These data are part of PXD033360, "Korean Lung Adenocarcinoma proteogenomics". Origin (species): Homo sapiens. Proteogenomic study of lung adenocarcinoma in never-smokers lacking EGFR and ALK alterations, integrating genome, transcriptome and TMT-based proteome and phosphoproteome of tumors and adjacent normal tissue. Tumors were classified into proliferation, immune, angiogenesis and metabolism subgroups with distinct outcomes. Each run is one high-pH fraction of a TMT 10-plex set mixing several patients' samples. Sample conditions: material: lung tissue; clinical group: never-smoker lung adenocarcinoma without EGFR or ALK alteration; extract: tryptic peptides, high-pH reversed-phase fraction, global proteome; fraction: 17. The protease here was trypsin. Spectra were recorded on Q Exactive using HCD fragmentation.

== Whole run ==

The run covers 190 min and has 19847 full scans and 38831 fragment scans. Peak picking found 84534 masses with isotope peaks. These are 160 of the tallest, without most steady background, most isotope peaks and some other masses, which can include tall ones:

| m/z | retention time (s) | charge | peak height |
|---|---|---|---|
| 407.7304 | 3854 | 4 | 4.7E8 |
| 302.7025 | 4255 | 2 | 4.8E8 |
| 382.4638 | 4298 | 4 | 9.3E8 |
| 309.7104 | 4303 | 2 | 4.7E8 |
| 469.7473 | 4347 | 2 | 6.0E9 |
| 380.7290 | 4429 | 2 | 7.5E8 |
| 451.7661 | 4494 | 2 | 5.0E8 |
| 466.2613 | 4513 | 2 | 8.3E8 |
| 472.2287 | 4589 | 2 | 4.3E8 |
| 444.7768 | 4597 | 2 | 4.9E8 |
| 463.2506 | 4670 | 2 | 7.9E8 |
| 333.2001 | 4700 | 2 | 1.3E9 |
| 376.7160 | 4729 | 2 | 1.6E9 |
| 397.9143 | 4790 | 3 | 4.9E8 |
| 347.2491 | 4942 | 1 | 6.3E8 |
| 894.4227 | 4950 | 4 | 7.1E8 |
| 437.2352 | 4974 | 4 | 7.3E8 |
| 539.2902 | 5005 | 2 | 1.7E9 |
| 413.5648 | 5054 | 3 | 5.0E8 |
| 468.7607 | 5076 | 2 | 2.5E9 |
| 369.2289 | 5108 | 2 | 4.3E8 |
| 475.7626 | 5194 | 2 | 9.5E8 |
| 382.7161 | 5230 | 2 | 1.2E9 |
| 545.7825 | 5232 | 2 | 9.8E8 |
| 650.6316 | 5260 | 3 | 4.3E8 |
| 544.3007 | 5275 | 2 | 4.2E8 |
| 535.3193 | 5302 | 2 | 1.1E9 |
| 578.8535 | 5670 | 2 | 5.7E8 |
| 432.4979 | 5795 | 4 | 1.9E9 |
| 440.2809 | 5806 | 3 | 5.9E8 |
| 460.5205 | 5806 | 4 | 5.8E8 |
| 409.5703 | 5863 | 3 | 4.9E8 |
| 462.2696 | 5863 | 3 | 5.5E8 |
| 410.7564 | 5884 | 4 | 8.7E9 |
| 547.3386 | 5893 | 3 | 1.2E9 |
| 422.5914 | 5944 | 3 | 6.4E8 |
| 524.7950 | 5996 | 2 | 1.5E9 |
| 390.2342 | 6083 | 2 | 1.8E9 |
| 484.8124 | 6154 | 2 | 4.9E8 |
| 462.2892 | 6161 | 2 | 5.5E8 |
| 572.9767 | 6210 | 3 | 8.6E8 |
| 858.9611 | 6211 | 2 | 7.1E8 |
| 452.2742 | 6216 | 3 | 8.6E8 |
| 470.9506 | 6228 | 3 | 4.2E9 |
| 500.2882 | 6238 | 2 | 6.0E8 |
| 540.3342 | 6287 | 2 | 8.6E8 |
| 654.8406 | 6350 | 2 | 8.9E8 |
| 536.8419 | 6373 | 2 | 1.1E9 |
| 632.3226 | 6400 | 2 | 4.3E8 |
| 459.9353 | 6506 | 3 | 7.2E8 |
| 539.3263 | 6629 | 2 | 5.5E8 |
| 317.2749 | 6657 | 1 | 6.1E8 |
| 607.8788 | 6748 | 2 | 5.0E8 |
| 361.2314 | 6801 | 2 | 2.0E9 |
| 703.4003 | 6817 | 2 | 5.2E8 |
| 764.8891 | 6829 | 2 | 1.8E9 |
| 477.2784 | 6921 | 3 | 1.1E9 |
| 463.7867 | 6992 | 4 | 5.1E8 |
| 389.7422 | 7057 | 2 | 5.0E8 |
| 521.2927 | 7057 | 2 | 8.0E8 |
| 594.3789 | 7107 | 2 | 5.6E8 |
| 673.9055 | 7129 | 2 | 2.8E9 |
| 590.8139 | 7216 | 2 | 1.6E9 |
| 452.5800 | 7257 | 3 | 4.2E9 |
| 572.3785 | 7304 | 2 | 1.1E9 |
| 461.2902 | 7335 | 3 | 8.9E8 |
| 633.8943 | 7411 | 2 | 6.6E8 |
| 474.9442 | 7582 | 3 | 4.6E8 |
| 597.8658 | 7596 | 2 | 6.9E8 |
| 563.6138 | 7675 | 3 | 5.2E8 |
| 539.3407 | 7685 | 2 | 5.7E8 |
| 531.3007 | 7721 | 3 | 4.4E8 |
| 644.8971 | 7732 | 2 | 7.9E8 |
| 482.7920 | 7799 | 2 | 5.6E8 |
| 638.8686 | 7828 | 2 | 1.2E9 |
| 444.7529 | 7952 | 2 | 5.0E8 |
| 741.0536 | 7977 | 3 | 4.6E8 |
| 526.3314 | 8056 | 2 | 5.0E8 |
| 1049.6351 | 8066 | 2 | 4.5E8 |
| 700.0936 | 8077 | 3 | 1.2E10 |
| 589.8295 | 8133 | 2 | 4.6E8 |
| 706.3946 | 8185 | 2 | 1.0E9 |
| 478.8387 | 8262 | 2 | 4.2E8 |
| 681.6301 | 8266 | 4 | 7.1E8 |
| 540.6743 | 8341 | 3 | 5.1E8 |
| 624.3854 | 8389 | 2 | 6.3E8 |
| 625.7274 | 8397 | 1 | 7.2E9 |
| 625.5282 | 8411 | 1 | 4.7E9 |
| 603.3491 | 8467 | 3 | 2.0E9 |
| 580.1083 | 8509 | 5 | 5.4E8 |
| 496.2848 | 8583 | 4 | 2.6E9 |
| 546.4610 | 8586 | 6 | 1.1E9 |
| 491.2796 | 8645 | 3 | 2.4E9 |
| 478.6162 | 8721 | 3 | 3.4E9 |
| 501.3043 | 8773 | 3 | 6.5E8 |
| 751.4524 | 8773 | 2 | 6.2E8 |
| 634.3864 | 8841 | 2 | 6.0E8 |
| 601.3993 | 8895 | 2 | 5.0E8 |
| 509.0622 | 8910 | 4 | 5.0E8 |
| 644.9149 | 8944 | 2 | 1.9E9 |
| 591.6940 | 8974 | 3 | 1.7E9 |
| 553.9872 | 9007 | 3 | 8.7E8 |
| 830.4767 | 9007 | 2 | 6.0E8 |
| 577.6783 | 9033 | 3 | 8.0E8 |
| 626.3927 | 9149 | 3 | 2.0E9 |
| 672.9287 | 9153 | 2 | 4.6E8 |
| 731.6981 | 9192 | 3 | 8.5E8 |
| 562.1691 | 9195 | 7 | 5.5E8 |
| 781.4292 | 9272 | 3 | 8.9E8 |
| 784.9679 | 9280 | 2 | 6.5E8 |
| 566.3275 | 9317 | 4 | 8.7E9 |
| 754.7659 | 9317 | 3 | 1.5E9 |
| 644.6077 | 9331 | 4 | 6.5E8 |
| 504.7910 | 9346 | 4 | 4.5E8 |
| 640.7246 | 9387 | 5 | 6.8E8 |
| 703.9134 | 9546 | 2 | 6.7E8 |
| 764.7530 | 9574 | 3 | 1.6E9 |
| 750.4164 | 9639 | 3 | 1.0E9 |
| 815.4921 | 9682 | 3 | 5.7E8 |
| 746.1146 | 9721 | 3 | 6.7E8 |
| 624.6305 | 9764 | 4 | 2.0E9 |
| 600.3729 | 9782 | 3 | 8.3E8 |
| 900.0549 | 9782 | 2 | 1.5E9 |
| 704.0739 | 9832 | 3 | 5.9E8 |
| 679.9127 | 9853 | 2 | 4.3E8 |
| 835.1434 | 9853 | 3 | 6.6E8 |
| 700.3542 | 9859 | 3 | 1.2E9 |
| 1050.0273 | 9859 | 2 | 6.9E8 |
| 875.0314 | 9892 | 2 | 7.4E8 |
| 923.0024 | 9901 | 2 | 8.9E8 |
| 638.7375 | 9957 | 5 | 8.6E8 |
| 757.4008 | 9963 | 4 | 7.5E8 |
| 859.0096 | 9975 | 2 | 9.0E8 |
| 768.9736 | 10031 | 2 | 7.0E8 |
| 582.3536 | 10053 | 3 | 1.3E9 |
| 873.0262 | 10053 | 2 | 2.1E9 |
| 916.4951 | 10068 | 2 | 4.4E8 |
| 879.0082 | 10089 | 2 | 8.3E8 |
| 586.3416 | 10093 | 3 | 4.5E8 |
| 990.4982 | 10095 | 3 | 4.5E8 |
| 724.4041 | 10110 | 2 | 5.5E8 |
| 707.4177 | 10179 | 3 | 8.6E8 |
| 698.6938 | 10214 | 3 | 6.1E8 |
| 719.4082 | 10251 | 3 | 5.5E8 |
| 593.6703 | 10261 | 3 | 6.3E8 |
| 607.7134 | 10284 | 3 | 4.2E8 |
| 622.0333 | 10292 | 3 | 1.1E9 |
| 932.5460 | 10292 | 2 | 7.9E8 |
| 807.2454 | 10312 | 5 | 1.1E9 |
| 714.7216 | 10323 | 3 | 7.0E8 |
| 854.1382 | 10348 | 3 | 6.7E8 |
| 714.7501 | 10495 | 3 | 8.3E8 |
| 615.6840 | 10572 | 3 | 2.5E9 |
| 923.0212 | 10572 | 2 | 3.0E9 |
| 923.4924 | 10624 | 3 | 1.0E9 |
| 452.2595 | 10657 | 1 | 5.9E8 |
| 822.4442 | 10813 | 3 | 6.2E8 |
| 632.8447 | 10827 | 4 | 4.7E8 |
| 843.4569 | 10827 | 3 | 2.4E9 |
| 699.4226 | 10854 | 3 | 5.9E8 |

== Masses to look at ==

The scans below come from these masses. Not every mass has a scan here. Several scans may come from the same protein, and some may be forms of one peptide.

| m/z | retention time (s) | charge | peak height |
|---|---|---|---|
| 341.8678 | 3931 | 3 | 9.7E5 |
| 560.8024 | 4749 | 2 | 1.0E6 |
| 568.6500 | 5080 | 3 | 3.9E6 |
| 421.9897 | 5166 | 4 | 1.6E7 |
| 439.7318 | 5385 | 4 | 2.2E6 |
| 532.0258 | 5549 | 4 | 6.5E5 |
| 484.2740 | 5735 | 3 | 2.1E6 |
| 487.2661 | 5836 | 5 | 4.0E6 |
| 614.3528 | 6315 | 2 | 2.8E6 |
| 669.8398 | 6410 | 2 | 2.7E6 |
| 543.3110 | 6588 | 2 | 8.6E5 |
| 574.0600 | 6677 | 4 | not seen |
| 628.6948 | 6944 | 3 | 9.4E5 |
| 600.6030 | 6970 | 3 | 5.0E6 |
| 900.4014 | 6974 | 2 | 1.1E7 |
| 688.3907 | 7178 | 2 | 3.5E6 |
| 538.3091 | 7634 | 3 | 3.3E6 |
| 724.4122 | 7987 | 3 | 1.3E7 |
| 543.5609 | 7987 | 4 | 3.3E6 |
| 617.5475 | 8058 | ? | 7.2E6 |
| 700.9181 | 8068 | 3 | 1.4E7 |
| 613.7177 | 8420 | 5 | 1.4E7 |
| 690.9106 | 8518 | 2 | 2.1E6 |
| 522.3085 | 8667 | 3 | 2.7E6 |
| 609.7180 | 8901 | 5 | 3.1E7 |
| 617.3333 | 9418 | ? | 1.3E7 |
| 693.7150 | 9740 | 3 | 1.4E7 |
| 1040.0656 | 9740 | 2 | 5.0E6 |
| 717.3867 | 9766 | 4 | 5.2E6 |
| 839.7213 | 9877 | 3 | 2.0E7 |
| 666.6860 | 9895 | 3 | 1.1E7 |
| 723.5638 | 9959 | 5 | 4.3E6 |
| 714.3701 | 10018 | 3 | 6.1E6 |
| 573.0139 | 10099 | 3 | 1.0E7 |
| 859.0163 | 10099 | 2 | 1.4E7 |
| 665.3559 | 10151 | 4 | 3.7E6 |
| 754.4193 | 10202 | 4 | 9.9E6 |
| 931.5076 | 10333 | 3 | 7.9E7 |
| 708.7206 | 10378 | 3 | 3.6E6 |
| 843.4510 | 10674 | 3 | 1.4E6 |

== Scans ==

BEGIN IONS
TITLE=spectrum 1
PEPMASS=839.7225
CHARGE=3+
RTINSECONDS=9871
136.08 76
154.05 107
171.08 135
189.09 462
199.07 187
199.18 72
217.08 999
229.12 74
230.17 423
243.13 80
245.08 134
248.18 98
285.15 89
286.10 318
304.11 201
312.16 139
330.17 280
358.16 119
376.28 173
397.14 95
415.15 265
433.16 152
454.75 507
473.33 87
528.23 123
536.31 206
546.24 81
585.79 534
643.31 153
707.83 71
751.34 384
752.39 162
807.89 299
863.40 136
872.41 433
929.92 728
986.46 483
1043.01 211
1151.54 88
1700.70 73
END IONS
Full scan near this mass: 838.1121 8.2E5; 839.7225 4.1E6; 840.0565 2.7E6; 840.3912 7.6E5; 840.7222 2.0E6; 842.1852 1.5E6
Best match: SESELIDELSEDFDRSEC[+57.0215]K[+229.1629] [0.99]
From: Calpastatin (CAST, P20810)
Annotation: 217.08 b_2; 929.92 y_13^2; 585.79 y_7^2; 454.75 y_5^2; 986.46 y_14^2; 189.09 a_2; 872.41 y_12^2; 230.17 cleaved tag; 751.34 y_10^2; 286.10 b_3-18; 807.89 y_11^2; 330.17 int. SEL; 415.15 b_4-18; 1043.01 y_15^2; 536.31 y_2; 304.11 b_3; 199.07 b_2-18; 376.28 y_1; 752.39 y_4; 643.31 y_8^2; 433.16 b_4; 312.16 int. SEL-18; 863.40 y_12-18^2; 245.08 int. DE; 528.23 b_5-18; 358.16 int. IDE; 546.24 b_5; 243.13 int. EL; 229.12 int. ID; 707.83 y_9^2

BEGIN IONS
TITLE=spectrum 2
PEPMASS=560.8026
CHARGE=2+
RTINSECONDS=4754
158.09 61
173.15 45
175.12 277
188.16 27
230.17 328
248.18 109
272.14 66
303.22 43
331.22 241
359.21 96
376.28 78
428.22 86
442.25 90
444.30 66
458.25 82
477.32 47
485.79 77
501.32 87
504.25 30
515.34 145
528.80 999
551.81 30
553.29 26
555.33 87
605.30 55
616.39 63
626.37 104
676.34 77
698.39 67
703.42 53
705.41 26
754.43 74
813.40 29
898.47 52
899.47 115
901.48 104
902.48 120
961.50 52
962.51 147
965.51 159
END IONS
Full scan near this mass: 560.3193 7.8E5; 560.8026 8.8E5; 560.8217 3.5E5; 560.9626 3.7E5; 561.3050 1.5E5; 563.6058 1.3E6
Best match: [+229.1629]-EM[+15.9949]IAQQR [0.55]; or another sequence or form [0.45]
From: Survival of motor neuron-related-splicing factor 30 (SMNDC1, O75940), if the peptide is right
Annotation: 528.80 precursor-64^2; 230.17 cleaved tag; 175.12 y_1; 331.22 a_1; 626.37 b_4-64; 359.21 b_1; 442.25 b_2-64; 555.33 b_3-64; 754.43 b_5-64; 698.39 y_6-64; 158.09 y_1-17

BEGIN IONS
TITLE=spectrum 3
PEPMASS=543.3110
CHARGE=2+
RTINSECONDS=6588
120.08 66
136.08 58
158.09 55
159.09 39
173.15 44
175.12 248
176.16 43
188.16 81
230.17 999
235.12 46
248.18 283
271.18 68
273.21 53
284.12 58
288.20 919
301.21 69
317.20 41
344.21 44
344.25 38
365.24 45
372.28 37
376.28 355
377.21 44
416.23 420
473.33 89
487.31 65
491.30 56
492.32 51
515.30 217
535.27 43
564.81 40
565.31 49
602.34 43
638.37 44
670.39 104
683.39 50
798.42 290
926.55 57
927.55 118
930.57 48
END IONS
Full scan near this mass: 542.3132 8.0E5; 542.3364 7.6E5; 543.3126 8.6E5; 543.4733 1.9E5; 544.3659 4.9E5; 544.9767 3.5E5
Best match: [+229.1629]-ADVPADIR [0.90]
From: Proline-rich protein 12 (PRR12, Q9ULL5)
Annotation: 230.17 cleaved tag; 288.20 y_2; 416.23 b_2; 798.42 b_6; 175.12 y_1; 515.30 b_3; 670.39 y_6; 301.21 b_1; 271.18 y_2-17; 487.31 a_3; 284.12 int. PAD; 158.09 y_1-17; 273.21 a_1; 683.39 b_5

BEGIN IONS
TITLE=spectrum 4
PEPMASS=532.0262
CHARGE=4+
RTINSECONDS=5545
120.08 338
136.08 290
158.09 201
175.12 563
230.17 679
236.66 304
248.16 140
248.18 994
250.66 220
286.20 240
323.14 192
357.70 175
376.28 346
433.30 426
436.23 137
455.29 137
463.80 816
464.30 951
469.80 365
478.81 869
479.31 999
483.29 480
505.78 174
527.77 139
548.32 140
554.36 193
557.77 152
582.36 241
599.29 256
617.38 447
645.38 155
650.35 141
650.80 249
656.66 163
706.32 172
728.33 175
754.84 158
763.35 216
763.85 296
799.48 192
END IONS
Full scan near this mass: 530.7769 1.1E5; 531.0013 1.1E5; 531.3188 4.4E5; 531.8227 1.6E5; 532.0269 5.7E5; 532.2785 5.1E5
Best match: [+229.1629]-RNVPQGETEREYFNR as its M+1 isotope [0.99]
From: E3 ubiquitin-protein ligase RBBP6 (RBBP6, Q7Z6E9)
Annotation: 230.17 cleaved tag; 175.12 y_1; 483.29 b_2-17; 120.08 immonium F; 763.85 y_12^2+i; 136.08 immonium Y; 599.29 y_4; 650.80 y_10^2; 582.36 b_3-17; 250.66 b_2^2; 763.35 y_12^2; 158.09 y_1-17; 728.33 y_5; 505.78 b_7^2; 706.32 y_11-17^2; 754.84 y_12-17^2; 557.77 y_8^2; 436.23 y_3

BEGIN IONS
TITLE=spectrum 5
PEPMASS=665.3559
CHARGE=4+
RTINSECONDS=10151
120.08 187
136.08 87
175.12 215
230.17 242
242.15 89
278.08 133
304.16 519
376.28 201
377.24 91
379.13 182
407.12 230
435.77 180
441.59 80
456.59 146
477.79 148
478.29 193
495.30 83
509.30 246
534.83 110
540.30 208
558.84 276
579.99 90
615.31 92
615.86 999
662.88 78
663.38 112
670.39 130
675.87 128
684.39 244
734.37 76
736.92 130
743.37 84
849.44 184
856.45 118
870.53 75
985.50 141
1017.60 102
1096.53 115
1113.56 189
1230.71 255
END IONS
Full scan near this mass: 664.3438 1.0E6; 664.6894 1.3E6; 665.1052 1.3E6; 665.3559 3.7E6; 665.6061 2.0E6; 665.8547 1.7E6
Best match: [+229.1629]-RLLEEFVNHIQELQIM[+15.9949]DER as its M+1 isotope [0.90]
From: Exocyst complex component 5 (EXOC5, O00471)
Annotation: 615.86 b_8^2; 304.16 y_2; 558.84 b_7^2; 1230.71 b_8; 509.30 b_6^2; 684.39 b_9^2; 230.17 cleaved tag; 175.12 y_1; 1113.56 y_9-64; 120.08 immonium F; 435.77 b_5^2; 456.59 b_9^3; 985.50 y_8-64; 675.87 b_9-17^2; 856.45 y_7-64; 1017.60 b_6; 615.31 y_5-64; 579.99 b_12^3; 242.15 int. IQ; 743.37 y_6-64; 870.53 b_5

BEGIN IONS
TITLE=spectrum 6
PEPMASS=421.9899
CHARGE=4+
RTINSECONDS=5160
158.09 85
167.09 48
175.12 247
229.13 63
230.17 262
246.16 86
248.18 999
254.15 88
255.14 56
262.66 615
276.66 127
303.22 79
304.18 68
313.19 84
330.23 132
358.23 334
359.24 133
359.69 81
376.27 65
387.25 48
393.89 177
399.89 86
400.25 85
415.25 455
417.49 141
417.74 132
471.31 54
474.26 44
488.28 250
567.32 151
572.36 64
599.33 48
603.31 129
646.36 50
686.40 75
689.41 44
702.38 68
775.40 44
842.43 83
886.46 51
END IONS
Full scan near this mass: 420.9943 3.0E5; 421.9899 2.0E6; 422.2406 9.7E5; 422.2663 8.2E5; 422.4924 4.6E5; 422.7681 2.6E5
Best match: unassigned

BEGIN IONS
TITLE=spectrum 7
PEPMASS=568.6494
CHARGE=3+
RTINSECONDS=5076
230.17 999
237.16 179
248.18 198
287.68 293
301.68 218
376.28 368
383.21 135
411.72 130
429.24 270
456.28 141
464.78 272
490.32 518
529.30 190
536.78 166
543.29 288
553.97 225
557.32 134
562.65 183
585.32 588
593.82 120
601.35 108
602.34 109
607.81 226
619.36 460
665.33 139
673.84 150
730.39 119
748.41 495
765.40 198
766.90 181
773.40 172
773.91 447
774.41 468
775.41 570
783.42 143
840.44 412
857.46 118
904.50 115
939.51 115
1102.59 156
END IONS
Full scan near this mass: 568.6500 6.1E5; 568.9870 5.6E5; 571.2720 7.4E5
Best match: [+229.1629]-SREPTGVEENK[+229.1629] [0.99]
From: E3 ubiquitin-protein ligase RBBP6 (RBBP6, Q7Z6E9)
Annotation: 230.17 cleaved tag; 585.32 b_3-17; 490.32 y_2; 748.41 y_4; 619.36 y_3; 840.44 b_6-17; 376.28 y_1; 543.29 b_8^2; 429.24 b_6^2; 607.81 b_9^2; 301.68 b_3^2; 562.65 precursor-18^3; 237.16 b_2^2; 1102.59 y_8; 783.42 b_5-17; 456.28 b_2-17; 383.21 int. REP; 730.39 y_4-18; 857.46 b_6; 904.50 y_6; 939.51 b_7-17; 602.34 b_3; 601.35 y_3-18

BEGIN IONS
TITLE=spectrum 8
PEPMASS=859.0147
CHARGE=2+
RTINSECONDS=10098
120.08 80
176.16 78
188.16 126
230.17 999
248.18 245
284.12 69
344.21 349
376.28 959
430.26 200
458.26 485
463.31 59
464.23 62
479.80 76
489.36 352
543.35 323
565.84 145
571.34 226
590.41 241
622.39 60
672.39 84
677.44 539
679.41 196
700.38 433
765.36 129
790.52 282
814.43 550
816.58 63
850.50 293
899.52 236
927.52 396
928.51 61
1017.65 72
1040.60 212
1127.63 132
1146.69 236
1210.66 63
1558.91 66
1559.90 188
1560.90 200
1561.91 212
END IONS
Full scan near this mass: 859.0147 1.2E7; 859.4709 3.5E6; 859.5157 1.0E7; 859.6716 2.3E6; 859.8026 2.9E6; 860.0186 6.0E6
Best match: [+229.1629]-NNIENLISTLK[+229.1629] [0.99]
From: Dystonin (DST, Q03001)
Annotation: 230.17 cleaved tag; 376.28 y_1; 814.43 b_5; 677.44 y_4; 458.26 b_2; 700.38 b_4; 927.52 b_6; 489.36 y_2; 344.21 b_1; 543.35 a_3; 850.50 precursor-17^2; 790.52 y_5; 590.41 y_3; 1146.69 y_8; 899.52 a_6; 571.34 b_3; 1040.60 b_7; 430.26 a_2; 1127.63 b_8; 672.39 a_4; 1017.65 y_7; 1210.66 b_9-18

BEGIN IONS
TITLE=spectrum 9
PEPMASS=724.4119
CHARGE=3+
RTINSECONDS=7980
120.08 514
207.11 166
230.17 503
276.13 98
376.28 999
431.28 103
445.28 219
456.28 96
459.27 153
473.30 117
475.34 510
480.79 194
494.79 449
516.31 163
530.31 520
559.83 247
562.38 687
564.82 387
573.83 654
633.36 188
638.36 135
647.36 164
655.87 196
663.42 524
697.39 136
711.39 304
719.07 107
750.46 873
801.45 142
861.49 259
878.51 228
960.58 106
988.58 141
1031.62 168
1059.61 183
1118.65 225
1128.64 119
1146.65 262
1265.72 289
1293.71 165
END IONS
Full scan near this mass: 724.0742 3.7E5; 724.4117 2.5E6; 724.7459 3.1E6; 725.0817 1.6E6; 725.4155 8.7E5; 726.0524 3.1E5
Best match: [+229.1629]-SRPFTVAASFQSTSVK[+229.1629] [0.99]
From: LIM domain and actin-binding protein 1 (LIMA1, Q9UHB6)
Annotation: 376.28 y_1; 750.46 y_5; 562.38 y_3; 573.83 b_9^2; 663.42 y_4; 530.31 b_8^2; 120.08 immonium F; 475.34 y_2; 230.17 cleaved tag; 494.79 b_7^2; 564.82 b_9-18^2; 711.39 b_11^2; 1265.72 a_10; 1146.65 b_9; 861.49 y_6-17; 878.51 y_6; 1118.65 a_9; 1059.61 b_8; 1031.62 a_8; 1293.71 b_10; 647.36 b_10^2; 459.27 b_6^2; 801.45 y_13^2; 988.58 b_7; 638.36 b_10-18^2; 1128.64 b_9-18; 473.30 b_2; 960.58 a_7; 276.13 int. FQ; 456.28 b_2-17

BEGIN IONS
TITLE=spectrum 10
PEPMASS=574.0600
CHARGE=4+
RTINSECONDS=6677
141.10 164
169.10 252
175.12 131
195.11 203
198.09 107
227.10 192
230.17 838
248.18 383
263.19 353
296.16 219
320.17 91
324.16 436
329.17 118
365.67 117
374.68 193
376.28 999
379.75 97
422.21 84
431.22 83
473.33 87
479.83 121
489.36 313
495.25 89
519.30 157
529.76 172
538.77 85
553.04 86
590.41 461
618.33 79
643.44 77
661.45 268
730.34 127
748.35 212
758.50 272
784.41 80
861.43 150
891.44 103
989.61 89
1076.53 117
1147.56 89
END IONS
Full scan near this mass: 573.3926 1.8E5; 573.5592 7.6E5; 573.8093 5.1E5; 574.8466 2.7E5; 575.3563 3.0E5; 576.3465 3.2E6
Best match: [+229.1629]-TSM[+15.9949]C[+57.0215]SIQSAPPEPATLK[+229.1629] as its M+1 isotope [0.60]; or another sequence or form [0.40]
From: Calpastatin (CAST, P20810), if the peptide is right
Annotation: 376.28 y_1; 230.17 cleaved tag; 590.41 y_3; 324.16 int. PPE; 489.36 y_2; 758.50 y_5; 661.45 y_4; 748.35 b_5-64; 861.43 b_6-64; 1076.53 b_8-64; 379.75 y_5^2; 1147.56 b_9-64; 643.44 y_4-18

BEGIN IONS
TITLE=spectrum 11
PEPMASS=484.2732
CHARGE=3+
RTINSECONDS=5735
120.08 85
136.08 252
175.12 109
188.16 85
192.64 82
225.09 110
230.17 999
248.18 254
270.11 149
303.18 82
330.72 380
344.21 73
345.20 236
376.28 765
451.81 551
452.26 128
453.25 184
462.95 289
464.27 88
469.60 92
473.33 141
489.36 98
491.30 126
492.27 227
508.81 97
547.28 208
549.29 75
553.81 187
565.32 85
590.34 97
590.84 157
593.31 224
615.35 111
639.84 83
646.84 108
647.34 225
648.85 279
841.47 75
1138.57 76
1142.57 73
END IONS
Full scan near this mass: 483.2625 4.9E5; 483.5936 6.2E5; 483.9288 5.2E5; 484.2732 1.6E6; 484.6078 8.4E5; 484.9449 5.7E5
Best match: [+229.1629]-DFTPNRDK[+229.1629] [0.99]
From: E3 ubiquitin-protein ligase RBBP6 (RBBP6, Q7Z6E9)
Annotation: 230.17 cleaved tag; 376.28 y_1; 345.20 b_1; 492.27 b_2; 593.31 b_3; 553.81 y_7^2; 491.30 y_2; 464.27 a_2; 565.32 a_3; 120.08 immonium F; 841.47 y_5-17

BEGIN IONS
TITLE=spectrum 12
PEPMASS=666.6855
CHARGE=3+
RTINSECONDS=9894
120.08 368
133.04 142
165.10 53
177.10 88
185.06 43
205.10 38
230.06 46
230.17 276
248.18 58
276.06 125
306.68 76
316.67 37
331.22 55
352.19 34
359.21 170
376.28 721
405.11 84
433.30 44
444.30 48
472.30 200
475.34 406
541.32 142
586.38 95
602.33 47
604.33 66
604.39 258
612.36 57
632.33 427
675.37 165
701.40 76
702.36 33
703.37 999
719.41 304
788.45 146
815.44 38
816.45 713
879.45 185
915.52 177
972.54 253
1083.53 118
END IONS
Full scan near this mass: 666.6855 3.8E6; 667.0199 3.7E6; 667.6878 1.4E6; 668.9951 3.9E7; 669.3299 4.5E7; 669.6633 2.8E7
Best match: [+229.1629]-EIC[+57.0215]ALVGFC[+57.0215]DEVK[+229.1629] [0.99]
From: Prosaposin (PSAP, P07602)
Annotation: 703.37 b_4; 376.28 y_1; 816.45 b_5; 632.33 b_3; 475.34 y_2; 120.08 immonium F; 719.41 y_4; 230.17 cleaved tag; 604.39 y_3; 972.54 b_7; 472.30 b_2; 879.45 y_5; 915.52 b_6; 359.21 b_1; 675.37 a_4; 788.45 a_5; 133.04 immonium C(cam); 276.06 int. C[+57.0215]D; 1083.53 y_7; 586.38 y_3-18; 177.10 int. GF-28; 405.11 int. C[+57.0215]DE; 701.40 y_4-18; 604.33 a_3; 331.22 a_1; 444.30 a_2; 205.10 int. GF

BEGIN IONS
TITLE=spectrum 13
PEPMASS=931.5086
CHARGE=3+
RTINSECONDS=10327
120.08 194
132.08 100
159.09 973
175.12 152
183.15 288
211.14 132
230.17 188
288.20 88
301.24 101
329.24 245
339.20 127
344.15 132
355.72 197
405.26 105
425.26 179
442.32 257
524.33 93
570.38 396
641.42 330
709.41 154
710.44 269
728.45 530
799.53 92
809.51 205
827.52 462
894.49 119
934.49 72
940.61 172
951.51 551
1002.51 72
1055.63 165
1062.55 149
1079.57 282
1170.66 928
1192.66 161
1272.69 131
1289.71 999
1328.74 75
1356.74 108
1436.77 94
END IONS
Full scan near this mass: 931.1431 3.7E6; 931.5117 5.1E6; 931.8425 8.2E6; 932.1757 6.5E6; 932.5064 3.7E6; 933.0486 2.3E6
Best match: [+229.1629]-VLQASVLDDWFPLQGGQGQVHLR [0.99]
From: Extended synaptotagmin-1 (ESYT1, Q9BSJ8)
Annotation: 1289.71 y_12; 159.09 immonium W; 1170.66 b_9; 951.51 y_9; 728.45 b_5; 827.52 b_6; 570.38 b_3; 641.42 b_4; 183.15 int. PL-28; 1079.57 y_10; 710.44 b_5-18; 442.32 b_2; 329.24 b_1; 809.51 b_6-18; 120.08 immonium F; 230.17 cleaved tag; 425.26 y_3; 940.61 b_7; 1055.63 b_8; 1192.66 y_11; 709.41 y_6; 175.12 y_1; 1062.55 y_10-17; 211.14 int. PL; 344.15 int. LDD; 1272.69 y_12-17; 339.20 int. PLQ; 894.49 y_8; 1356.74 b_10; 301.24 a_1; 1436.77 y_13; 524.33 y_4; 799.53 a_6; 288.20 y_2; 1328.74 a_10; 934.49 y_9-17

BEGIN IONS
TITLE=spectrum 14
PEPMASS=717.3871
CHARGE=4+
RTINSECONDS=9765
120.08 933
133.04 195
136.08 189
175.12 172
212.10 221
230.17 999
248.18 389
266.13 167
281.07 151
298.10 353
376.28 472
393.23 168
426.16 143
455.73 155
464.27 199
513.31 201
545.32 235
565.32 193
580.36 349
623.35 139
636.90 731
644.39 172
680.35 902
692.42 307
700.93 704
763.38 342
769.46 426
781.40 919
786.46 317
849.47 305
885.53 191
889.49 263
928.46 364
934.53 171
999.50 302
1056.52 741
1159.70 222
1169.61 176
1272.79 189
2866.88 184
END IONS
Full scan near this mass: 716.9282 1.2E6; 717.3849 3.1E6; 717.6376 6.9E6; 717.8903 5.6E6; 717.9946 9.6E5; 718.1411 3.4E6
Best match: [+229.1629]-YATDTFAGLC[+57.0215]HQLTNALVERK[+229.1629] [0.99]
From: COP9 signalosome complex subunit 3 (COPS3, Q9UNS2)
Annotation: 230.17 cleaved tag; 120.08 immonium F; 781.40 b_5; 680.35 b_4; 1056.52 b_8; 636.90 y_9^2; 700.93 y_10^2; 376.28 y_1; 769.46 y_11^2; 928.46 b_6; 298.10 int. C[+57.0215]H; 580.36 y_8^2; 763.38 b_5-18; 692.42 y_10-17^2; 849.47 y_12^2; 999.50 b_7; 1159.70 y_8; 513.31 y_11^3; 464.27 b_2; 133.04 immonium C(cam); 565.32 b_3; 136.08 immonium Y; 1272.79 y_9; 1169.61 b_9; 644.39 y_3-17; 934.53 y_14^2; 393.23 b_1; 266.13 int. HQ; 426.16 int. C[+57.0215]HQ; 623.35 y_14^3

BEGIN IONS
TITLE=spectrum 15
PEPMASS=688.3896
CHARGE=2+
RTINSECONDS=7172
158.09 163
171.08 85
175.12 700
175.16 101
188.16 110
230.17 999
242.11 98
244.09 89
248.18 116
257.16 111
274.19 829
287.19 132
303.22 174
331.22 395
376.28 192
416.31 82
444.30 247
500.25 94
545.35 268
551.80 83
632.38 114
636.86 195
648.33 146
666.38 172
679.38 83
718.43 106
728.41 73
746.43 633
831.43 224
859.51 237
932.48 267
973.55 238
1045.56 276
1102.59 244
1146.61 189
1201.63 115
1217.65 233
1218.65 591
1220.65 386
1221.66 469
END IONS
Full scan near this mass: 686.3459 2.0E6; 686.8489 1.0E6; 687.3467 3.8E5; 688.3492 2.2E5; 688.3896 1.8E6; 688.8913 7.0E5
Best match: [+229.1629]-TLTSNLNEVR [0.99]
From: Collectin-12 (COLEC12, Q5KU26)
Annotation: 230.17 cleaved tag; 274.19 y_2; 175.12 y_1; 746.43 b_5; 331.22 b_1; 1045.56 y_9; 545.35 b_3; 932.48 y_8; 444.30 b_2; 1102.59 b_8; 973.55 b_7; 859.51 b_6; 831.43 y_7; 303.22 a_1; 158.09 y_1-17; 632.38 b_4; 257.16 y_2-17; 718.43 a_5; 500.25 y_4-17; 244.09 int. NE; 679.38 precursor-18^2; 416.31 a_2; 728.41 b_5-18

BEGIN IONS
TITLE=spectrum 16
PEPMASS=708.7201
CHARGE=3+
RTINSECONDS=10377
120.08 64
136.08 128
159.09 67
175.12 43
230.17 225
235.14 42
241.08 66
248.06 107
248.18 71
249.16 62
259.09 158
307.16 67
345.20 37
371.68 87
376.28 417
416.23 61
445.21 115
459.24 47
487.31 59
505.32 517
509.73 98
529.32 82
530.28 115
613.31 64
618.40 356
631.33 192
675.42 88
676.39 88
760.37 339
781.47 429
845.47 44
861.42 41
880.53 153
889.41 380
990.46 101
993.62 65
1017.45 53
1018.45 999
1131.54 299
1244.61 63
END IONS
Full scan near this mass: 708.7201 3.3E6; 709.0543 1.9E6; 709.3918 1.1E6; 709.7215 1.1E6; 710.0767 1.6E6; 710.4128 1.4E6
Best match: [+229.1629]-DNATEEEILVYLEK[+229.1629] [0.99]
From: Prosaposin (PSAP, P07602)
Annotation: 1018.45 b_7; 505.32 y_2; 781.47 y_4; 376.28 y_1; 889.41 b_6; 618.40 y_3; 760.37 b_5; 1131.54 b_8; 230.17 cleaved tag; 631.33 b_4; 259.09 int. EE; 880.53 y_5; 136.08 immonium Y; 530.28 b_3; 990.46 a_7; 241.08 int. EE-18; 993.62 y_6; 613.31 b_4-18; 1244.61 b_9; 487.31 y_2-18; 459.24 b_2; 861.42 a_6; 345.20 b_1

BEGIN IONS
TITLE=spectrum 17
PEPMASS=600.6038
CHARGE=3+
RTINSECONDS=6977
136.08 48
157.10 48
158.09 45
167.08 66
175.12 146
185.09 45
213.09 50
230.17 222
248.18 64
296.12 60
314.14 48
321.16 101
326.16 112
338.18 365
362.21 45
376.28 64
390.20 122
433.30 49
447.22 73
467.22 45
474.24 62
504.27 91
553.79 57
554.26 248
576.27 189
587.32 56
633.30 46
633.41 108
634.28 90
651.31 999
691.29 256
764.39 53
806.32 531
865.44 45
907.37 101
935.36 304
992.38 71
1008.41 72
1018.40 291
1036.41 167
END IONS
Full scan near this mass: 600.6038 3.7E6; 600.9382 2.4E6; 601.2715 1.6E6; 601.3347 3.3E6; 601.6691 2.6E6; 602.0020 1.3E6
Best match: [+229.1629]-C[+57.0215]GEDDETIPSEYR [0.99]
From: Calpastatin (CAST, P20810)
Annotation: 651.31 y_5; 806.32 b_5; 338.18 y_2; 935.36 b_6; 1018.40 b_7-18; 691.29 b_4; 554.26 y_4; 230.17 cleaved tag; 576.27 b_3; 1036.41 b_7; 175.12 y_1; 390.20 b_1; 326.16 y_5^2; 321.16 y_2-17; 907.37 a_6; 634.28 y_5-17; 447.22 b_2; 1008.41 a_7; 167.08 int. PS-18; 296.12 int. PSE-18; 764.39 y_6; 314.14 int. PSE; 157.10 int. PS-28; 136.08 immonium Y; 633.30 y_5-18; 865.44 y_7; 185.09 int. PS; 362.21 a_1; 467.22 y_3; 158.09 y_1-17

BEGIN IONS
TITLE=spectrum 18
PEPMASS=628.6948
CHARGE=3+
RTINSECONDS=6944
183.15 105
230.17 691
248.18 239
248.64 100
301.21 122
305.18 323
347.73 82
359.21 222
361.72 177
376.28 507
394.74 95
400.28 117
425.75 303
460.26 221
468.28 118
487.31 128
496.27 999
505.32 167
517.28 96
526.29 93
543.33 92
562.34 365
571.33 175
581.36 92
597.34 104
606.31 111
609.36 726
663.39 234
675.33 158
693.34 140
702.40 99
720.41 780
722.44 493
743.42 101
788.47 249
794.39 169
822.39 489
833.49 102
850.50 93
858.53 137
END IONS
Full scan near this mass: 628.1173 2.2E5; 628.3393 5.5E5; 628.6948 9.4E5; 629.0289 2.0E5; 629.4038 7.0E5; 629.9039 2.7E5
Best match: [+229.1629]-EHLLQSNIGTGEK[+229.1629] [0.90]
From: E3 ubiquitin-protein ligase BRE1A (RNF20, Q5VTR2)
Annotation: 496.27 b_2; 720.41 y_5; 609.36 b_3; 230.17 cleaved tag; 376.28 y_1; 722.44 b_4; 562.34 y_3; 305.18 b_3^2; 425.75 b_5^2; 663.39 y_4; 359.21 b_1; 460.26 b_6-18^2; 361.72 b_4^2; 505.32 y_2; 487.31 y_2-18; 468.28 a_2; 833.49 y_6; 248.64 b_2^2; 702.40 y_5-18; 517.28 b_7-18^2; 526.29 b_7^2; 850.50 b_5; 581.36 a_3

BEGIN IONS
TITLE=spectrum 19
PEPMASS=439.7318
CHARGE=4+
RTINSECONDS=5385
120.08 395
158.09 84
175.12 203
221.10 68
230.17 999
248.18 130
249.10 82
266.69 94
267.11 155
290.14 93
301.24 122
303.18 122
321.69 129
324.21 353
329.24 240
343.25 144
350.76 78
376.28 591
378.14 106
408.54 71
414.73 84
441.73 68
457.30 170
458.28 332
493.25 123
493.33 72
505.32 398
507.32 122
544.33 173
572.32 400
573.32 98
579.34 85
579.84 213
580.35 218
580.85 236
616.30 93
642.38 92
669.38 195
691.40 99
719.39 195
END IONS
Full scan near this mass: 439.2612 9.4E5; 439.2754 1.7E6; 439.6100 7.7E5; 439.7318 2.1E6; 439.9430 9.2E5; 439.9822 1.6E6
Best match: [+229.1629]-VENFHEEHEK[+229.1629] [0.99]
From: Wings apart-like protein homolog (WAPL, Q7Z5K2)
Annotation: 230.17 cleaved tag; 376.28 y_1; 572.32 b_3; 505.32 y_2; 120.08 immonium F; 458.28 b_2; 329.24 b_1; 719.39 b_4; 544.33 a_3; 267.11 int. HE; 321.69 y_3^2; 493.25 b_6^2; 301.24 a_1; 691.40 a_4; 642.38 y_3; 249.10 int. HE-18; 441.73 y_5-18^2

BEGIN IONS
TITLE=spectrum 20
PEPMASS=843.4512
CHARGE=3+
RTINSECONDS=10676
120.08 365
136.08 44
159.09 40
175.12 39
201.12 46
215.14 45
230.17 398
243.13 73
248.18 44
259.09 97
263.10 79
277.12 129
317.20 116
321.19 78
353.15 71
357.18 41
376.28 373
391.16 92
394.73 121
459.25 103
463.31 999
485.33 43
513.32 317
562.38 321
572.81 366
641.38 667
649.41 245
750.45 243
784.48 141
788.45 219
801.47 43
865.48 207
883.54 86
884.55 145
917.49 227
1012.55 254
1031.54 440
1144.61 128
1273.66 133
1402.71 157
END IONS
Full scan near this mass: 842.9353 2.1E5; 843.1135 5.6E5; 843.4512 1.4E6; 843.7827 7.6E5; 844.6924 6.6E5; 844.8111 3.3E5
Best match: [+229.1629]-SPVQFENLEEIFDTSVSK[+229.1629] as its M+1 isotope [0.99]
From: Dystonin (DST, Q03001)
Annotation: 463.31 y_2; 641.38 b_4; 1031.54 b_7; 230.17 cleaved tag; 376.28 y_1; 120.08 immonium F; 562.38 y_3; 513.32 b_3; 1012.55 y_7; 649.41 y_4; 750.45 y_5; 917.49 b_6; 788.45 b_5; 865.48 y_6; 1402.71 b_10; 1273.66 b_9; 277.12 int. FE; 1144.61 b_8; 317.20 b_1; 259.09 int. EE; 391.16 int. FEN; 263.10 int. FD; 243.13 int. LE; 215.14 int. LE-28; 485.33 a_3; 357.18 int. ENL

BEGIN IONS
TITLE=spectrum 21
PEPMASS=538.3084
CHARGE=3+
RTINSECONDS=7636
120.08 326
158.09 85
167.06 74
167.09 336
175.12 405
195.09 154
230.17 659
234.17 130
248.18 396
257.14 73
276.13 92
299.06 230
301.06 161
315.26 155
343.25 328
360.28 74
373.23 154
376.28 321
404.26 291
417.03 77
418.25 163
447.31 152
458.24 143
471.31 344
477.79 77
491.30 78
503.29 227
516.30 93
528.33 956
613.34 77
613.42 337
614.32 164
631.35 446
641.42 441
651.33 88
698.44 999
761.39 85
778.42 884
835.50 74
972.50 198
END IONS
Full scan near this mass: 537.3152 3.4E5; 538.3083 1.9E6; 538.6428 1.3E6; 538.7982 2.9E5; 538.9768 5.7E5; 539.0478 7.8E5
Best match: [+229.1629]-LQGIGHFQNTIR [0.99]
From: Dystonin (DST, Q03001)
Annotation: 698.44 b_5; 528.33 b_3; 778.42 y_6; 230.17 cleaved tag; 631.35 y_5; 641.42 b_4; 175.12 y_1; 471.31 b_2; 613.42 a_4; 167.09 int. GH-28; 343.25 b_1; 120.08 immonium F; 503.29 y_4; 972.50 y_8; 614.32 y_5-17; 418.25 b_6^2; 315.26 a_1; 195.09 int. GH; 458.24 y_7^2; 276.13 int. FQ; 761.39 y_6-17; 158.09 y_1-17; 613.34 y_5-18; 835.50 b_6

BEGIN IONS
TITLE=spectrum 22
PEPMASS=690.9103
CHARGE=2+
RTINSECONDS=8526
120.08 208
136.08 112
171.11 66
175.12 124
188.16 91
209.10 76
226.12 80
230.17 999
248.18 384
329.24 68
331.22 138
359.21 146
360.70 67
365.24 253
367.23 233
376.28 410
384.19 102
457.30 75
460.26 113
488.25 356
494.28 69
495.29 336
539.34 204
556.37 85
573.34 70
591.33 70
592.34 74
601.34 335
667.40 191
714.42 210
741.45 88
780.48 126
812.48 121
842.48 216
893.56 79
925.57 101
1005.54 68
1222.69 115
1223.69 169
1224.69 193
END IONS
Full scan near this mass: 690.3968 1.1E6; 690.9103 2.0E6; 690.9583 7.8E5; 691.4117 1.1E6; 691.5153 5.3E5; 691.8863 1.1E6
Best match: [+229.1629]-EELLQYK[+229.1629] [0.99]
From: Dystonin (DST, Q03001)
Annotation: 230.17 cleaved tag; 376.28 y_1; 488.25 b_2; 601.34 b_3; 842.48 b_5; 714.42 b_4; 539.34 y_2; 667.40 y_3; 359.21 b_1; 331.22 a_1; 780.48 y_4; 460.26 a_2; 136.08 immonium Y; 893.56 y_5; 573.34 a_3; 1005.54 b_6

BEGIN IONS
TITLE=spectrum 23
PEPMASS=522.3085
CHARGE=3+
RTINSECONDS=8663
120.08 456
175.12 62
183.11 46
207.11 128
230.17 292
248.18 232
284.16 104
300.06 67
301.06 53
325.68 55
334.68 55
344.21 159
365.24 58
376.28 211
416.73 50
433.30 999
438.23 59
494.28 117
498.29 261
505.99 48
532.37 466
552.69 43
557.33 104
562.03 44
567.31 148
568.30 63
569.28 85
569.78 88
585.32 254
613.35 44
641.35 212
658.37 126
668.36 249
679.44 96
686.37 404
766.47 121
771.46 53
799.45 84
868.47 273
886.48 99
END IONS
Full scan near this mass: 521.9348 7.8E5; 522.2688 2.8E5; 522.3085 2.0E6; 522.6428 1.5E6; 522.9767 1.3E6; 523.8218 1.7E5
Best match: [+229.1629]-GGPGSTLSFVGK[+229.1629] [0.99]
From: Telomerase RNA component interacting RNase (TRIR, Q9BQ61)
Annotation: 433.30 y_2; 532.37 y_3; 120.08 immonium F; 686.37 b_6; 230.17 cleaved tag; 868.47 b_8-18; 498.29 b_4; 585.32 b_5; 668.36 b_6-18; 376.28 y_1; 344.21 b_2; 567.31 b_5-18; 658.37 a_6; 766.47 y_5; 557.33 a_5; 886.48 b_8; 679.44 y_4; 799.45 b_7; 771.46 a_7

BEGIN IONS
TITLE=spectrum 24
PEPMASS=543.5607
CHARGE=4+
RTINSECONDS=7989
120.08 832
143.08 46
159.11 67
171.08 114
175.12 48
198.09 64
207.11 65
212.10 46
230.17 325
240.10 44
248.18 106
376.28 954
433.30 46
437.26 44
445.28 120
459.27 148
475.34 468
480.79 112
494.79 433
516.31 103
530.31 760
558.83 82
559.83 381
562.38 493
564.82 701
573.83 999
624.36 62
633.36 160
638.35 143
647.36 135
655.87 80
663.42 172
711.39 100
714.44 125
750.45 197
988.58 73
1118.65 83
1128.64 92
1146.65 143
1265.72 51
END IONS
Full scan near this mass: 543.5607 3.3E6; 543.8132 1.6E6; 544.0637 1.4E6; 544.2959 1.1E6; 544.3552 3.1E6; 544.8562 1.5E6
Same neutral mass as scan 9, at another charge and at about the same time. The peaks in common include scan 9's b_9^2, b_10^2, b_11^2, y_1, y_2, y_3, y_4 and y_5.
Best match: [+229.1629]-SRPFTVAASFQSTSVK[+229.1629] [0.99]
From: LIM domain and actin-binding protein 1 (LIMA1, Q9UHB6)
Annotation: 573.83 b_9^2; 376.28 y_1; 120.08 immonium F; 530.31 b_8^2; 564.82 b_9-18^2; 562.38 y_3; 475.34 y_2; 494.79 b_7^2; 230.17 cleaved tag; 750.45 y_5; 663.42 y_4; 459.27 b_6^2; 1146.65 b_9; 638.35 b_10-18^2; 647.36 b_10^2; 711.39 b_11^2; 1128.64 b_9-18; 1118.65 a_9; 988.58 b_7; 143.08 int. AA

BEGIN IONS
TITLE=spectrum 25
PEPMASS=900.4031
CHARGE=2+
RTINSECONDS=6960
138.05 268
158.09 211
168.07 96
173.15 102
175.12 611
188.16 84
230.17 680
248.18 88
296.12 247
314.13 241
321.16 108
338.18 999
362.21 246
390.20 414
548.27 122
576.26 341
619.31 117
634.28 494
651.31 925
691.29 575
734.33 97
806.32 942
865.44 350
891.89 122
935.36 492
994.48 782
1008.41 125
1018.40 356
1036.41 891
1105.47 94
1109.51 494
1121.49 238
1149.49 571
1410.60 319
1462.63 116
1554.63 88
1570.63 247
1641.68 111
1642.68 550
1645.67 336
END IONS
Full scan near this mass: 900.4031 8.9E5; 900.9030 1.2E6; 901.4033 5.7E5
The same neutral mass as scan 17, in a different charge state and at about the same time. Shared peaks include scan 17's b_4, b_5, b_6, b_7, y_1, y_2, y_5 and y_7.
Best match: [+229.1629]-C[+57.0215]GEDDETIPSEYR [0.99]
From: Calpastatin (CAST, P20810)
Annotation: 338.18 y_2; 806.32 b_5; 651.31 y_5; 1036.41 b_7; 994.48 y_8; 230.17 cleaved tag; 175.12 y_1; 691.29 b_4; 1149.49 b_8; 634.28 y_5-17; 1109.51 y_9; 935.36 b_6; 390.20 b_1; 1018.40 b_7-18; 865.44 y_7; 576.26 b_3; 1410.60 y_12; 296.12 int. PSE-18; 362.21 a_1; 314.13 int. PSE; 1121.49 a_8; 158.09 y_1-17; 1008.41 a_7; 891.89 precursor-17^2; 548.27 a_3; 1462.63 b_11; 321.16 y_2-17

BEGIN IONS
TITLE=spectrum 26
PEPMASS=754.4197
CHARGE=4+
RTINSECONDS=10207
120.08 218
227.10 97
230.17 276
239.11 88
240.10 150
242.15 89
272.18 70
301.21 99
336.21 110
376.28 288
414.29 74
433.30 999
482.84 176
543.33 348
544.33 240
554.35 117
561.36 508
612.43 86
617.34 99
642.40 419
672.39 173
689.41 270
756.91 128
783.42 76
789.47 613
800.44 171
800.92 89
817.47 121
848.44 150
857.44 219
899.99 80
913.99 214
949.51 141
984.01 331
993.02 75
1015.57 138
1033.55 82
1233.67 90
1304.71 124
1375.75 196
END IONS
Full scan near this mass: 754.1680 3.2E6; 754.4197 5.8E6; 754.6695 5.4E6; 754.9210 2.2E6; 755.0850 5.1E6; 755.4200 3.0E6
Best match: [+229.1629]-ALEVFPEFAAAHSNLASVLQQQGK[+229.1629] as its M+1 isotope [0.99]
From: UDP-N-acetylglucosamine--peptide N-acetylglucosaminyltransferase 110 kDa subunit (OGT, O15294)
Annotation: 433.30 y_2; 789.47 b_5; 561.36 y_3; 642.40 b_4; 543.33 b_3; 984.01 b_17-18^2; 376.28 y_1; 230.17 cleaved tag; 689.41 y_4; 544.33 y_3-17; 857.44 b_14^2; 120.08 immonium F; 913.99 b_15^2; 1375.75 b_11; 672.39 y_4-17; 800.44 y_5-17; 848.44 b_14-18^2; 949.51 b_16^2; 1015.57 b_7; 756.91 b_12^2; 1304.71 b_10; 817.47 y_5; 301.21 b_1; 227.10 int. PE; 1233.67 b_9; 242.15 int. LQ; 1033.55 b_18-18^2; 993.02 b_17^2; 414.29 b_2

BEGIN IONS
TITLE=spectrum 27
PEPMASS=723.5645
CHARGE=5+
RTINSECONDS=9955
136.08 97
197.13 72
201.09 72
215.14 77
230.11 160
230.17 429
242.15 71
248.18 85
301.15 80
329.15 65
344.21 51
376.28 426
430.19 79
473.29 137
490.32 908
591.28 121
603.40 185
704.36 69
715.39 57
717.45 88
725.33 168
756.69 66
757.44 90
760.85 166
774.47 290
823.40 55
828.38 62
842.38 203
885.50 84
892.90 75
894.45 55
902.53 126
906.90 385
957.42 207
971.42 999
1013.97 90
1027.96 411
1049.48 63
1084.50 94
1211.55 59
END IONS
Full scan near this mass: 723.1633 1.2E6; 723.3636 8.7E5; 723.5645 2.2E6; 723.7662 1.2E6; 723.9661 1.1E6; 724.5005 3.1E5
Best match: [+229.1629]-NSC[+57.0215]ISEEERDAYEELLTQAEIQGNINK[+229.1629] as its M+2 isotope [0.98]
From: Ras GTPase-activating-like protein IQGAP2 (IQGAP2, Q13576)
Annotation: 971.42 b_14^2; 490.32 y_2; 230.17 cleaved tag; 376.28 y_1; 1027.96 b_15^2; 906.90 b_13^2; 774.47 y_5; 842.38 b_12^2; 603.40 y_3; 725.33 b_10^2; 760.85 b_11^2; 230.11 int. TQ; 473.29 y_2-17; 902.53 y_6; 591.28 b_3; 136.08 immonium Y; 1084.50 b_16^2; 757.44 y_5-17; 717.45 y_4; 885.50 y_6-17; 301.15 int. TQA; 430.19 int. TQAE; 215.14 int. LT; 197.13 int. LT-18; 201.09 int. AE; 242.15 int. IQ; 704.36 b_4; 329.15 int. QAE; 1049.48 b_7; 344.21 b_1

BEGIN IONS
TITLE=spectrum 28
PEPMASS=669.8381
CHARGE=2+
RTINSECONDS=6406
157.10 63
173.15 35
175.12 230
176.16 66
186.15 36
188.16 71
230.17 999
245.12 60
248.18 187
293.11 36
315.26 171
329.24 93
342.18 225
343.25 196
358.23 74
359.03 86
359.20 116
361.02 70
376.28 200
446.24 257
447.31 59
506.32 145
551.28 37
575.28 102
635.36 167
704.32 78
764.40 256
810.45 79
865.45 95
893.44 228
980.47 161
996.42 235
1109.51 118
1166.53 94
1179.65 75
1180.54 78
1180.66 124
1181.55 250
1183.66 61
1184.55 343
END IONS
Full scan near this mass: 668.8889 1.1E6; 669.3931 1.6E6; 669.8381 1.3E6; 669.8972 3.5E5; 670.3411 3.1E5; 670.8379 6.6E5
Best match: [+229.1629]-LYEEESPSR [0.99]
From: Methylenetetrahydrofolate reductase (NADPH) (MTHFR, P42898)
Annotation: 230.17 cleaved tag; 446.24 y_4; 764.40 b_4; 996.42 y_8; 175.12 y_1; 893.44 b_5; 342.18 y_3-17; 343.25 b_1; 315.26 a_1; 635.36 b_3; 980.47 b_6; 506.32 b_2; 359.20 y_3; 575.28 y_5; 865.45 a_5; 704.32 y_6; 245.12 y_2-17; 293.11 int. YE

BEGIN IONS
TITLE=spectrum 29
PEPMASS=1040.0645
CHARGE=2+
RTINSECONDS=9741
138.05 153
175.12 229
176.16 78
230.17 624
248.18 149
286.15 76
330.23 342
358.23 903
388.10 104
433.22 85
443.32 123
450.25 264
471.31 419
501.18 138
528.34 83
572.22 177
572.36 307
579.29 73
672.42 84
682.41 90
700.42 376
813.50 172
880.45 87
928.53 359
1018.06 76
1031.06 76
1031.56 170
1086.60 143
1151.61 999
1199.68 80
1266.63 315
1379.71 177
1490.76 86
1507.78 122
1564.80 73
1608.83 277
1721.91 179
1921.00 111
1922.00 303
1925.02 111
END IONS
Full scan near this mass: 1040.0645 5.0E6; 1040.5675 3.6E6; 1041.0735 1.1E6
Best match: [+229.1629]-QLTQIDGTLSTIEFQR [0.99]
From: Charged multivesicular body protein 4c (CHMP4C, Q96CF2)
Annotation: 1151.61 y_10; 358.23 b_1; 230.17 cleaved tag; 471.31 b_2; 700.42 b_4; 928.53 b_6; 330.23 a_1; 1266.63 y_11; 572.36 b_3; 1608.83 y_14; 450.25 y_3; 175.12 y_1; 1721.91 y_15; 1379.71 y_12; 813.50 b_5; 1031.56 precursor-17^2; 1086.60 b_8; 443.32 a_2; 1507.78 y_13; 682.41 b_4-18; 880.45 y_7; 1490.76 y_13-17; 433.22 y_3-17; 672.42 a_4; 1199.68 b_9; 286.15 y_2-17; 1031.06 precursor-18^2; 579.29 y_4

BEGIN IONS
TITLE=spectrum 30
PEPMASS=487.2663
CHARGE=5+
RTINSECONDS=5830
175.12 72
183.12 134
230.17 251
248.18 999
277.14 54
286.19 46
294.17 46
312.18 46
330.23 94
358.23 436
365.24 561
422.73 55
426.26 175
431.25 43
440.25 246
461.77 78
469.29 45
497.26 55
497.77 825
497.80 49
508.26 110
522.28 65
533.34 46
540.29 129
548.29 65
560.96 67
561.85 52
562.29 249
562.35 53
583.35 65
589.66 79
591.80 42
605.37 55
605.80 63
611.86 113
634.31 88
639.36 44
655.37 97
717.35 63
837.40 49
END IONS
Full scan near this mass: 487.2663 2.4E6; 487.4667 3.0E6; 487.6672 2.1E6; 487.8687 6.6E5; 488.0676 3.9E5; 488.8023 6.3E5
Best match: none found

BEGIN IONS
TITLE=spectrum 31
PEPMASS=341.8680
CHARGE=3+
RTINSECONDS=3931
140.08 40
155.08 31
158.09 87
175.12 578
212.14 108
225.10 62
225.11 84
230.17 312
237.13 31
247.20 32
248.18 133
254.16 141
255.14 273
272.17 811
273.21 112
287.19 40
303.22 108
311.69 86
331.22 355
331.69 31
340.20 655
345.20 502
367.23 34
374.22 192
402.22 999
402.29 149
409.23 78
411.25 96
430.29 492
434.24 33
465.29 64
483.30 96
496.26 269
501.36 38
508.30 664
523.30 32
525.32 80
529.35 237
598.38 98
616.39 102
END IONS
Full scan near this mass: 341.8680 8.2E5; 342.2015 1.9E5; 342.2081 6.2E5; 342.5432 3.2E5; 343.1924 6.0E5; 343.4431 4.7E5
Best match: [+229.1629]-DGPPRPR [0.99]
From: Proline-rich protein 12 (PRR12, Q9ULL5)
Annotation: 402.22 b_2; 272.17 y_2; 508.30 y_4-17; 340.20 y_6^2; 175.12 y_1; 345.20 b_1; 230.17 cleaved tag; 255.14 y_2-17; 374.22 a_2; 254.16 y_2-18; 411.25 y_3-17; 158.09 y_1-17; 311.69 y_5^2; 525.32 y_4; 331.69 y_6-17^2; 155.08 int. GP
Apparently also in the isolation window: [+229.1629]-TVVSHPR, charge 3, m/z 342.21; its peaks: 409.23 y_3; 430.29 b_2; 496.26 y_4; 529.35 b_3; 616.39 b_4

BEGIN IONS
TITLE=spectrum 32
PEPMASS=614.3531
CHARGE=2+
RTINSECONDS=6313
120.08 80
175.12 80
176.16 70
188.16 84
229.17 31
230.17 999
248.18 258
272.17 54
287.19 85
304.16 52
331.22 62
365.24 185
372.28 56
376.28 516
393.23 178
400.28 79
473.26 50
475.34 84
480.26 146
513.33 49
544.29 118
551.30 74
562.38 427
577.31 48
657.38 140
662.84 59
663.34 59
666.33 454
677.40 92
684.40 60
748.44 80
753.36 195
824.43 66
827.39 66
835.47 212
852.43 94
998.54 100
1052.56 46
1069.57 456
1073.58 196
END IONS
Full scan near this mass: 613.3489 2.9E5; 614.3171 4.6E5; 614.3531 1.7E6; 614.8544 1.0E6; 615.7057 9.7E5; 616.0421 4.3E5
Best match: [+229.1629]-TGYDSVK[+229.1629] [0.98]
From: TBC1 domain family member 14 (TBC1D14, Q9P2M4)
Annotation: 230.17 cleaved tag; 376.28 y_1; 666.33 b_4; 562.38 y_3; 753.36 b_5; 852.43 b_6; 677.40 y_4; 475.34 y_2; 551.30 b_3; 824.43 a_6; 331.22 b_1

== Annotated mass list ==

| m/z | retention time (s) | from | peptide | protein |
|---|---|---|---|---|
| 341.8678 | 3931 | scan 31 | [+229.1629]-DGPPRPR | PRR12 |
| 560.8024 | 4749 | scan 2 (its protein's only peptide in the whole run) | [+229.1629]-EM[+15.9949]IAQQR (uncertain) | SMNDC1, if the peptide is right (rests on one peptide) |
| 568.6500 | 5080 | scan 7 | [+229.1629]-SREPTGVEENK[+229.1629] | RBBP6 |
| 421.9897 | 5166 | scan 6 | unlabelled | - |
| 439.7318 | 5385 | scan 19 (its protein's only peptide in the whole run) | [+229.1629]-VENFHEEHEK[+229.1629] | WAPL (rests on one peptide) |
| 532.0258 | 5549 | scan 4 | [+229.1629]-RNVPQGETEREYFNR as its M+1 isotope | RBBP6 |
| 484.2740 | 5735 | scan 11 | [+229.1629]-DFTPNRDK[+229.1629] | RBBP6 |
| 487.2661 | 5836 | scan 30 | unlabelled | - |
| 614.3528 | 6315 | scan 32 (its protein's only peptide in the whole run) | [+229.1629]-TGYDSVK[+229.1629] | TBC1D14 (rests on one peptide) |
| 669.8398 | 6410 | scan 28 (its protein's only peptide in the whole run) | [+229.1629]-LYEEESPSR | MTHFR (rests on one peptide) |
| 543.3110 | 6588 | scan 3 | [+229.1629]-ADVPADIR | PRR12 |
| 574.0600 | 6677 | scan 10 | [+229.1629]-TSM[+15.9949]C[+57.0215]SIQSAPPEPATLK[+229.1629] as its M+1 isotope (uncertain) | CAST, if the peptide is right |
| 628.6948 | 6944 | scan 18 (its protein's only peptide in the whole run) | [+229.1629]-EHLLQSNIGTGEK[+229.1629] | RNF20 (rests on one peptide) |
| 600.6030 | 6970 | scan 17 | [+229.1629]-C[+57.0215]GEDDETIPSEYR | CAST |
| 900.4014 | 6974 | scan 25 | [+229.1629]-C[+57.0215]GEDDETIPSEYR | CAST |
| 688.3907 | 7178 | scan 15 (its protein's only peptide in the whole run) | [+229.1629]-TLTSNLNEVR | COLEC12 (rests on one peptide) |
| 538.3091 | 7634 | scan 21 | [+229.1629]-LQGIGHFQNTIR | DST |
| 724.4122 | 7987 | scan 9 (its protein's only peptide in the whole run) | [+229.1629]-SRPFTVAASFQSTSVK[+229.1629] | LIMA1 (rests on one peptide) |
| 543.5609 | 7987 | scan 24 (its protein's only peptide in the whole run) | [+229.1629]-SRPFTVAASFQSTSVK[+229.1629] | LIMA1 (rests on one peptide) |
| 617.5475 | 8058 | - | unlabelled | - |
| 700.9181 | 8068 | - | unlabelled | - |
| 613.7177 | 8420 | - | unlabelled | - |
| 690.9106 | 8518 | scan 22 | [+229.1629]-EELLQYK[+229.1629] | DST |
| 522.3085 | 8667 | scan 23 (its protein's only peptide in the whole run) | [+229.1629]-GGPGSTLSFVGK[+229.1629] | TRIR (rests on one peptide) |
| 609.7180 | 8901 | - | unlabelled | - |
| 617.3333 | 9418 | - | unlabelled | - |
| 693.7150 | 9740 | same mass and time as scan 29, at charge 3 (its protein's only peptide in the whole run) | [+229.1629]-QLTQIDGTLSTIEFQR | CHMP4C (rests on one peptide) |
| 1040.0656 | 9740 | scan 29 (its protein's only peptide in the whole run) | [+229.1629]-QLTQIDGTLSTIEFQR | CHMP4C (rests on one peptide) |
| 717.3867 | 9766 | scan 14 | [+229.1629]-YATDTFAGLC[+57.0215]HQLTNALVERK[+229.1629] | COPS3 |
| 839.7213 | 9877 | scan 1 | SESELIDELSEDFDRSEC[+57.0215]K[+229.1629] | CAST |
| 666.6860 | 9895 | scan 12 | [+229.1629]-EIC[+57.0215]ALVGFC[+57.0215]DEVK[+229.1629] | PSAP |
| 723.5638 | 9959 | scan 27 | [+229.1629]-NSC[+57.0215]ISEEERDAYEELLTQAEIQGNINK[+229.1629] as its M+2 isotope | IQGAP2 |
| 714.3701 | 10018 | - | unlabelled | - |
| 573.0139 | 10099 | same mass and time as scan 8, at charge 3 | [+229.1629]-NNIENLISTLK[+229.1629] | DST |
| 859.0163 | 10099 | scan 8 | [+229.1629]-NNIENLISTLK[+229.1629] | DST |
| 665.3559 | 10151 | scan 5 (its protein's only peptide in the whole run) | [+229.1629]-RLLEEFVNHIQELQIM[+15.9949]DER as its M+1 isotope | EXOC5 (rests on one peptide) |
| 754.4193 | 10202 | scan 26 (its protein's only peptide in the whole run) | [+229.1629]-ALEVFPEFAAAHSNLASVLQQQGK[+229.1629] as its M+1 isotope | OGT (rests on one peptide) |
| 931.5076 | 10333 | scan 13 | [+229.1629]-VLQASVLDDWFPLQGGQGQVHLR | ESYT1 |
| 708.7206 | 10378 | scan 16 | [+229.1629]-DNATEEEILVYLEK[+229.1629] | PSAP |
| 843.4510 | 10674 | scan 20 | [+229.1629]-SPVQFENLEEIFDTSVSK[+229.1629] as its M+1 isotope | DST |

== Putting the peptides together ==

- Scans 1, 17 and 25: 2 peptides of Calpastatin (CAST, P20810). These scans cover residues 328-340 and 364-382 of its 708 residues. Scan 10 may belong here too.
- Scans 3 and 31: 2 peptides of Proline-rich protein 12 (PRR12, Q9ULL5). These scans cover residues 1108-1115 and 1165-1171 of its 2036 residues.
- Scans 4, 7 and 11: 3 peptides of E3 ubiquitin-protein ligase RBBP6 (RBBP6, Q7Z6E9). These scans cover residues 784-798, 960-970 and 1466-1473 of its 1792 residues.
- Scans 8, 20, 21 and 22: 4 peptides of Dystonin (DST, Q03001). These scans cover residues 855-861, 1206-1216, 2919-2936 and 5170-5181 of its 7570 residues.
- Scans 12 and 16: 2 peptides of Prosaposin (PSAP, P07602). These scans cover residues 79-92 and 263-275 of its 524 residues.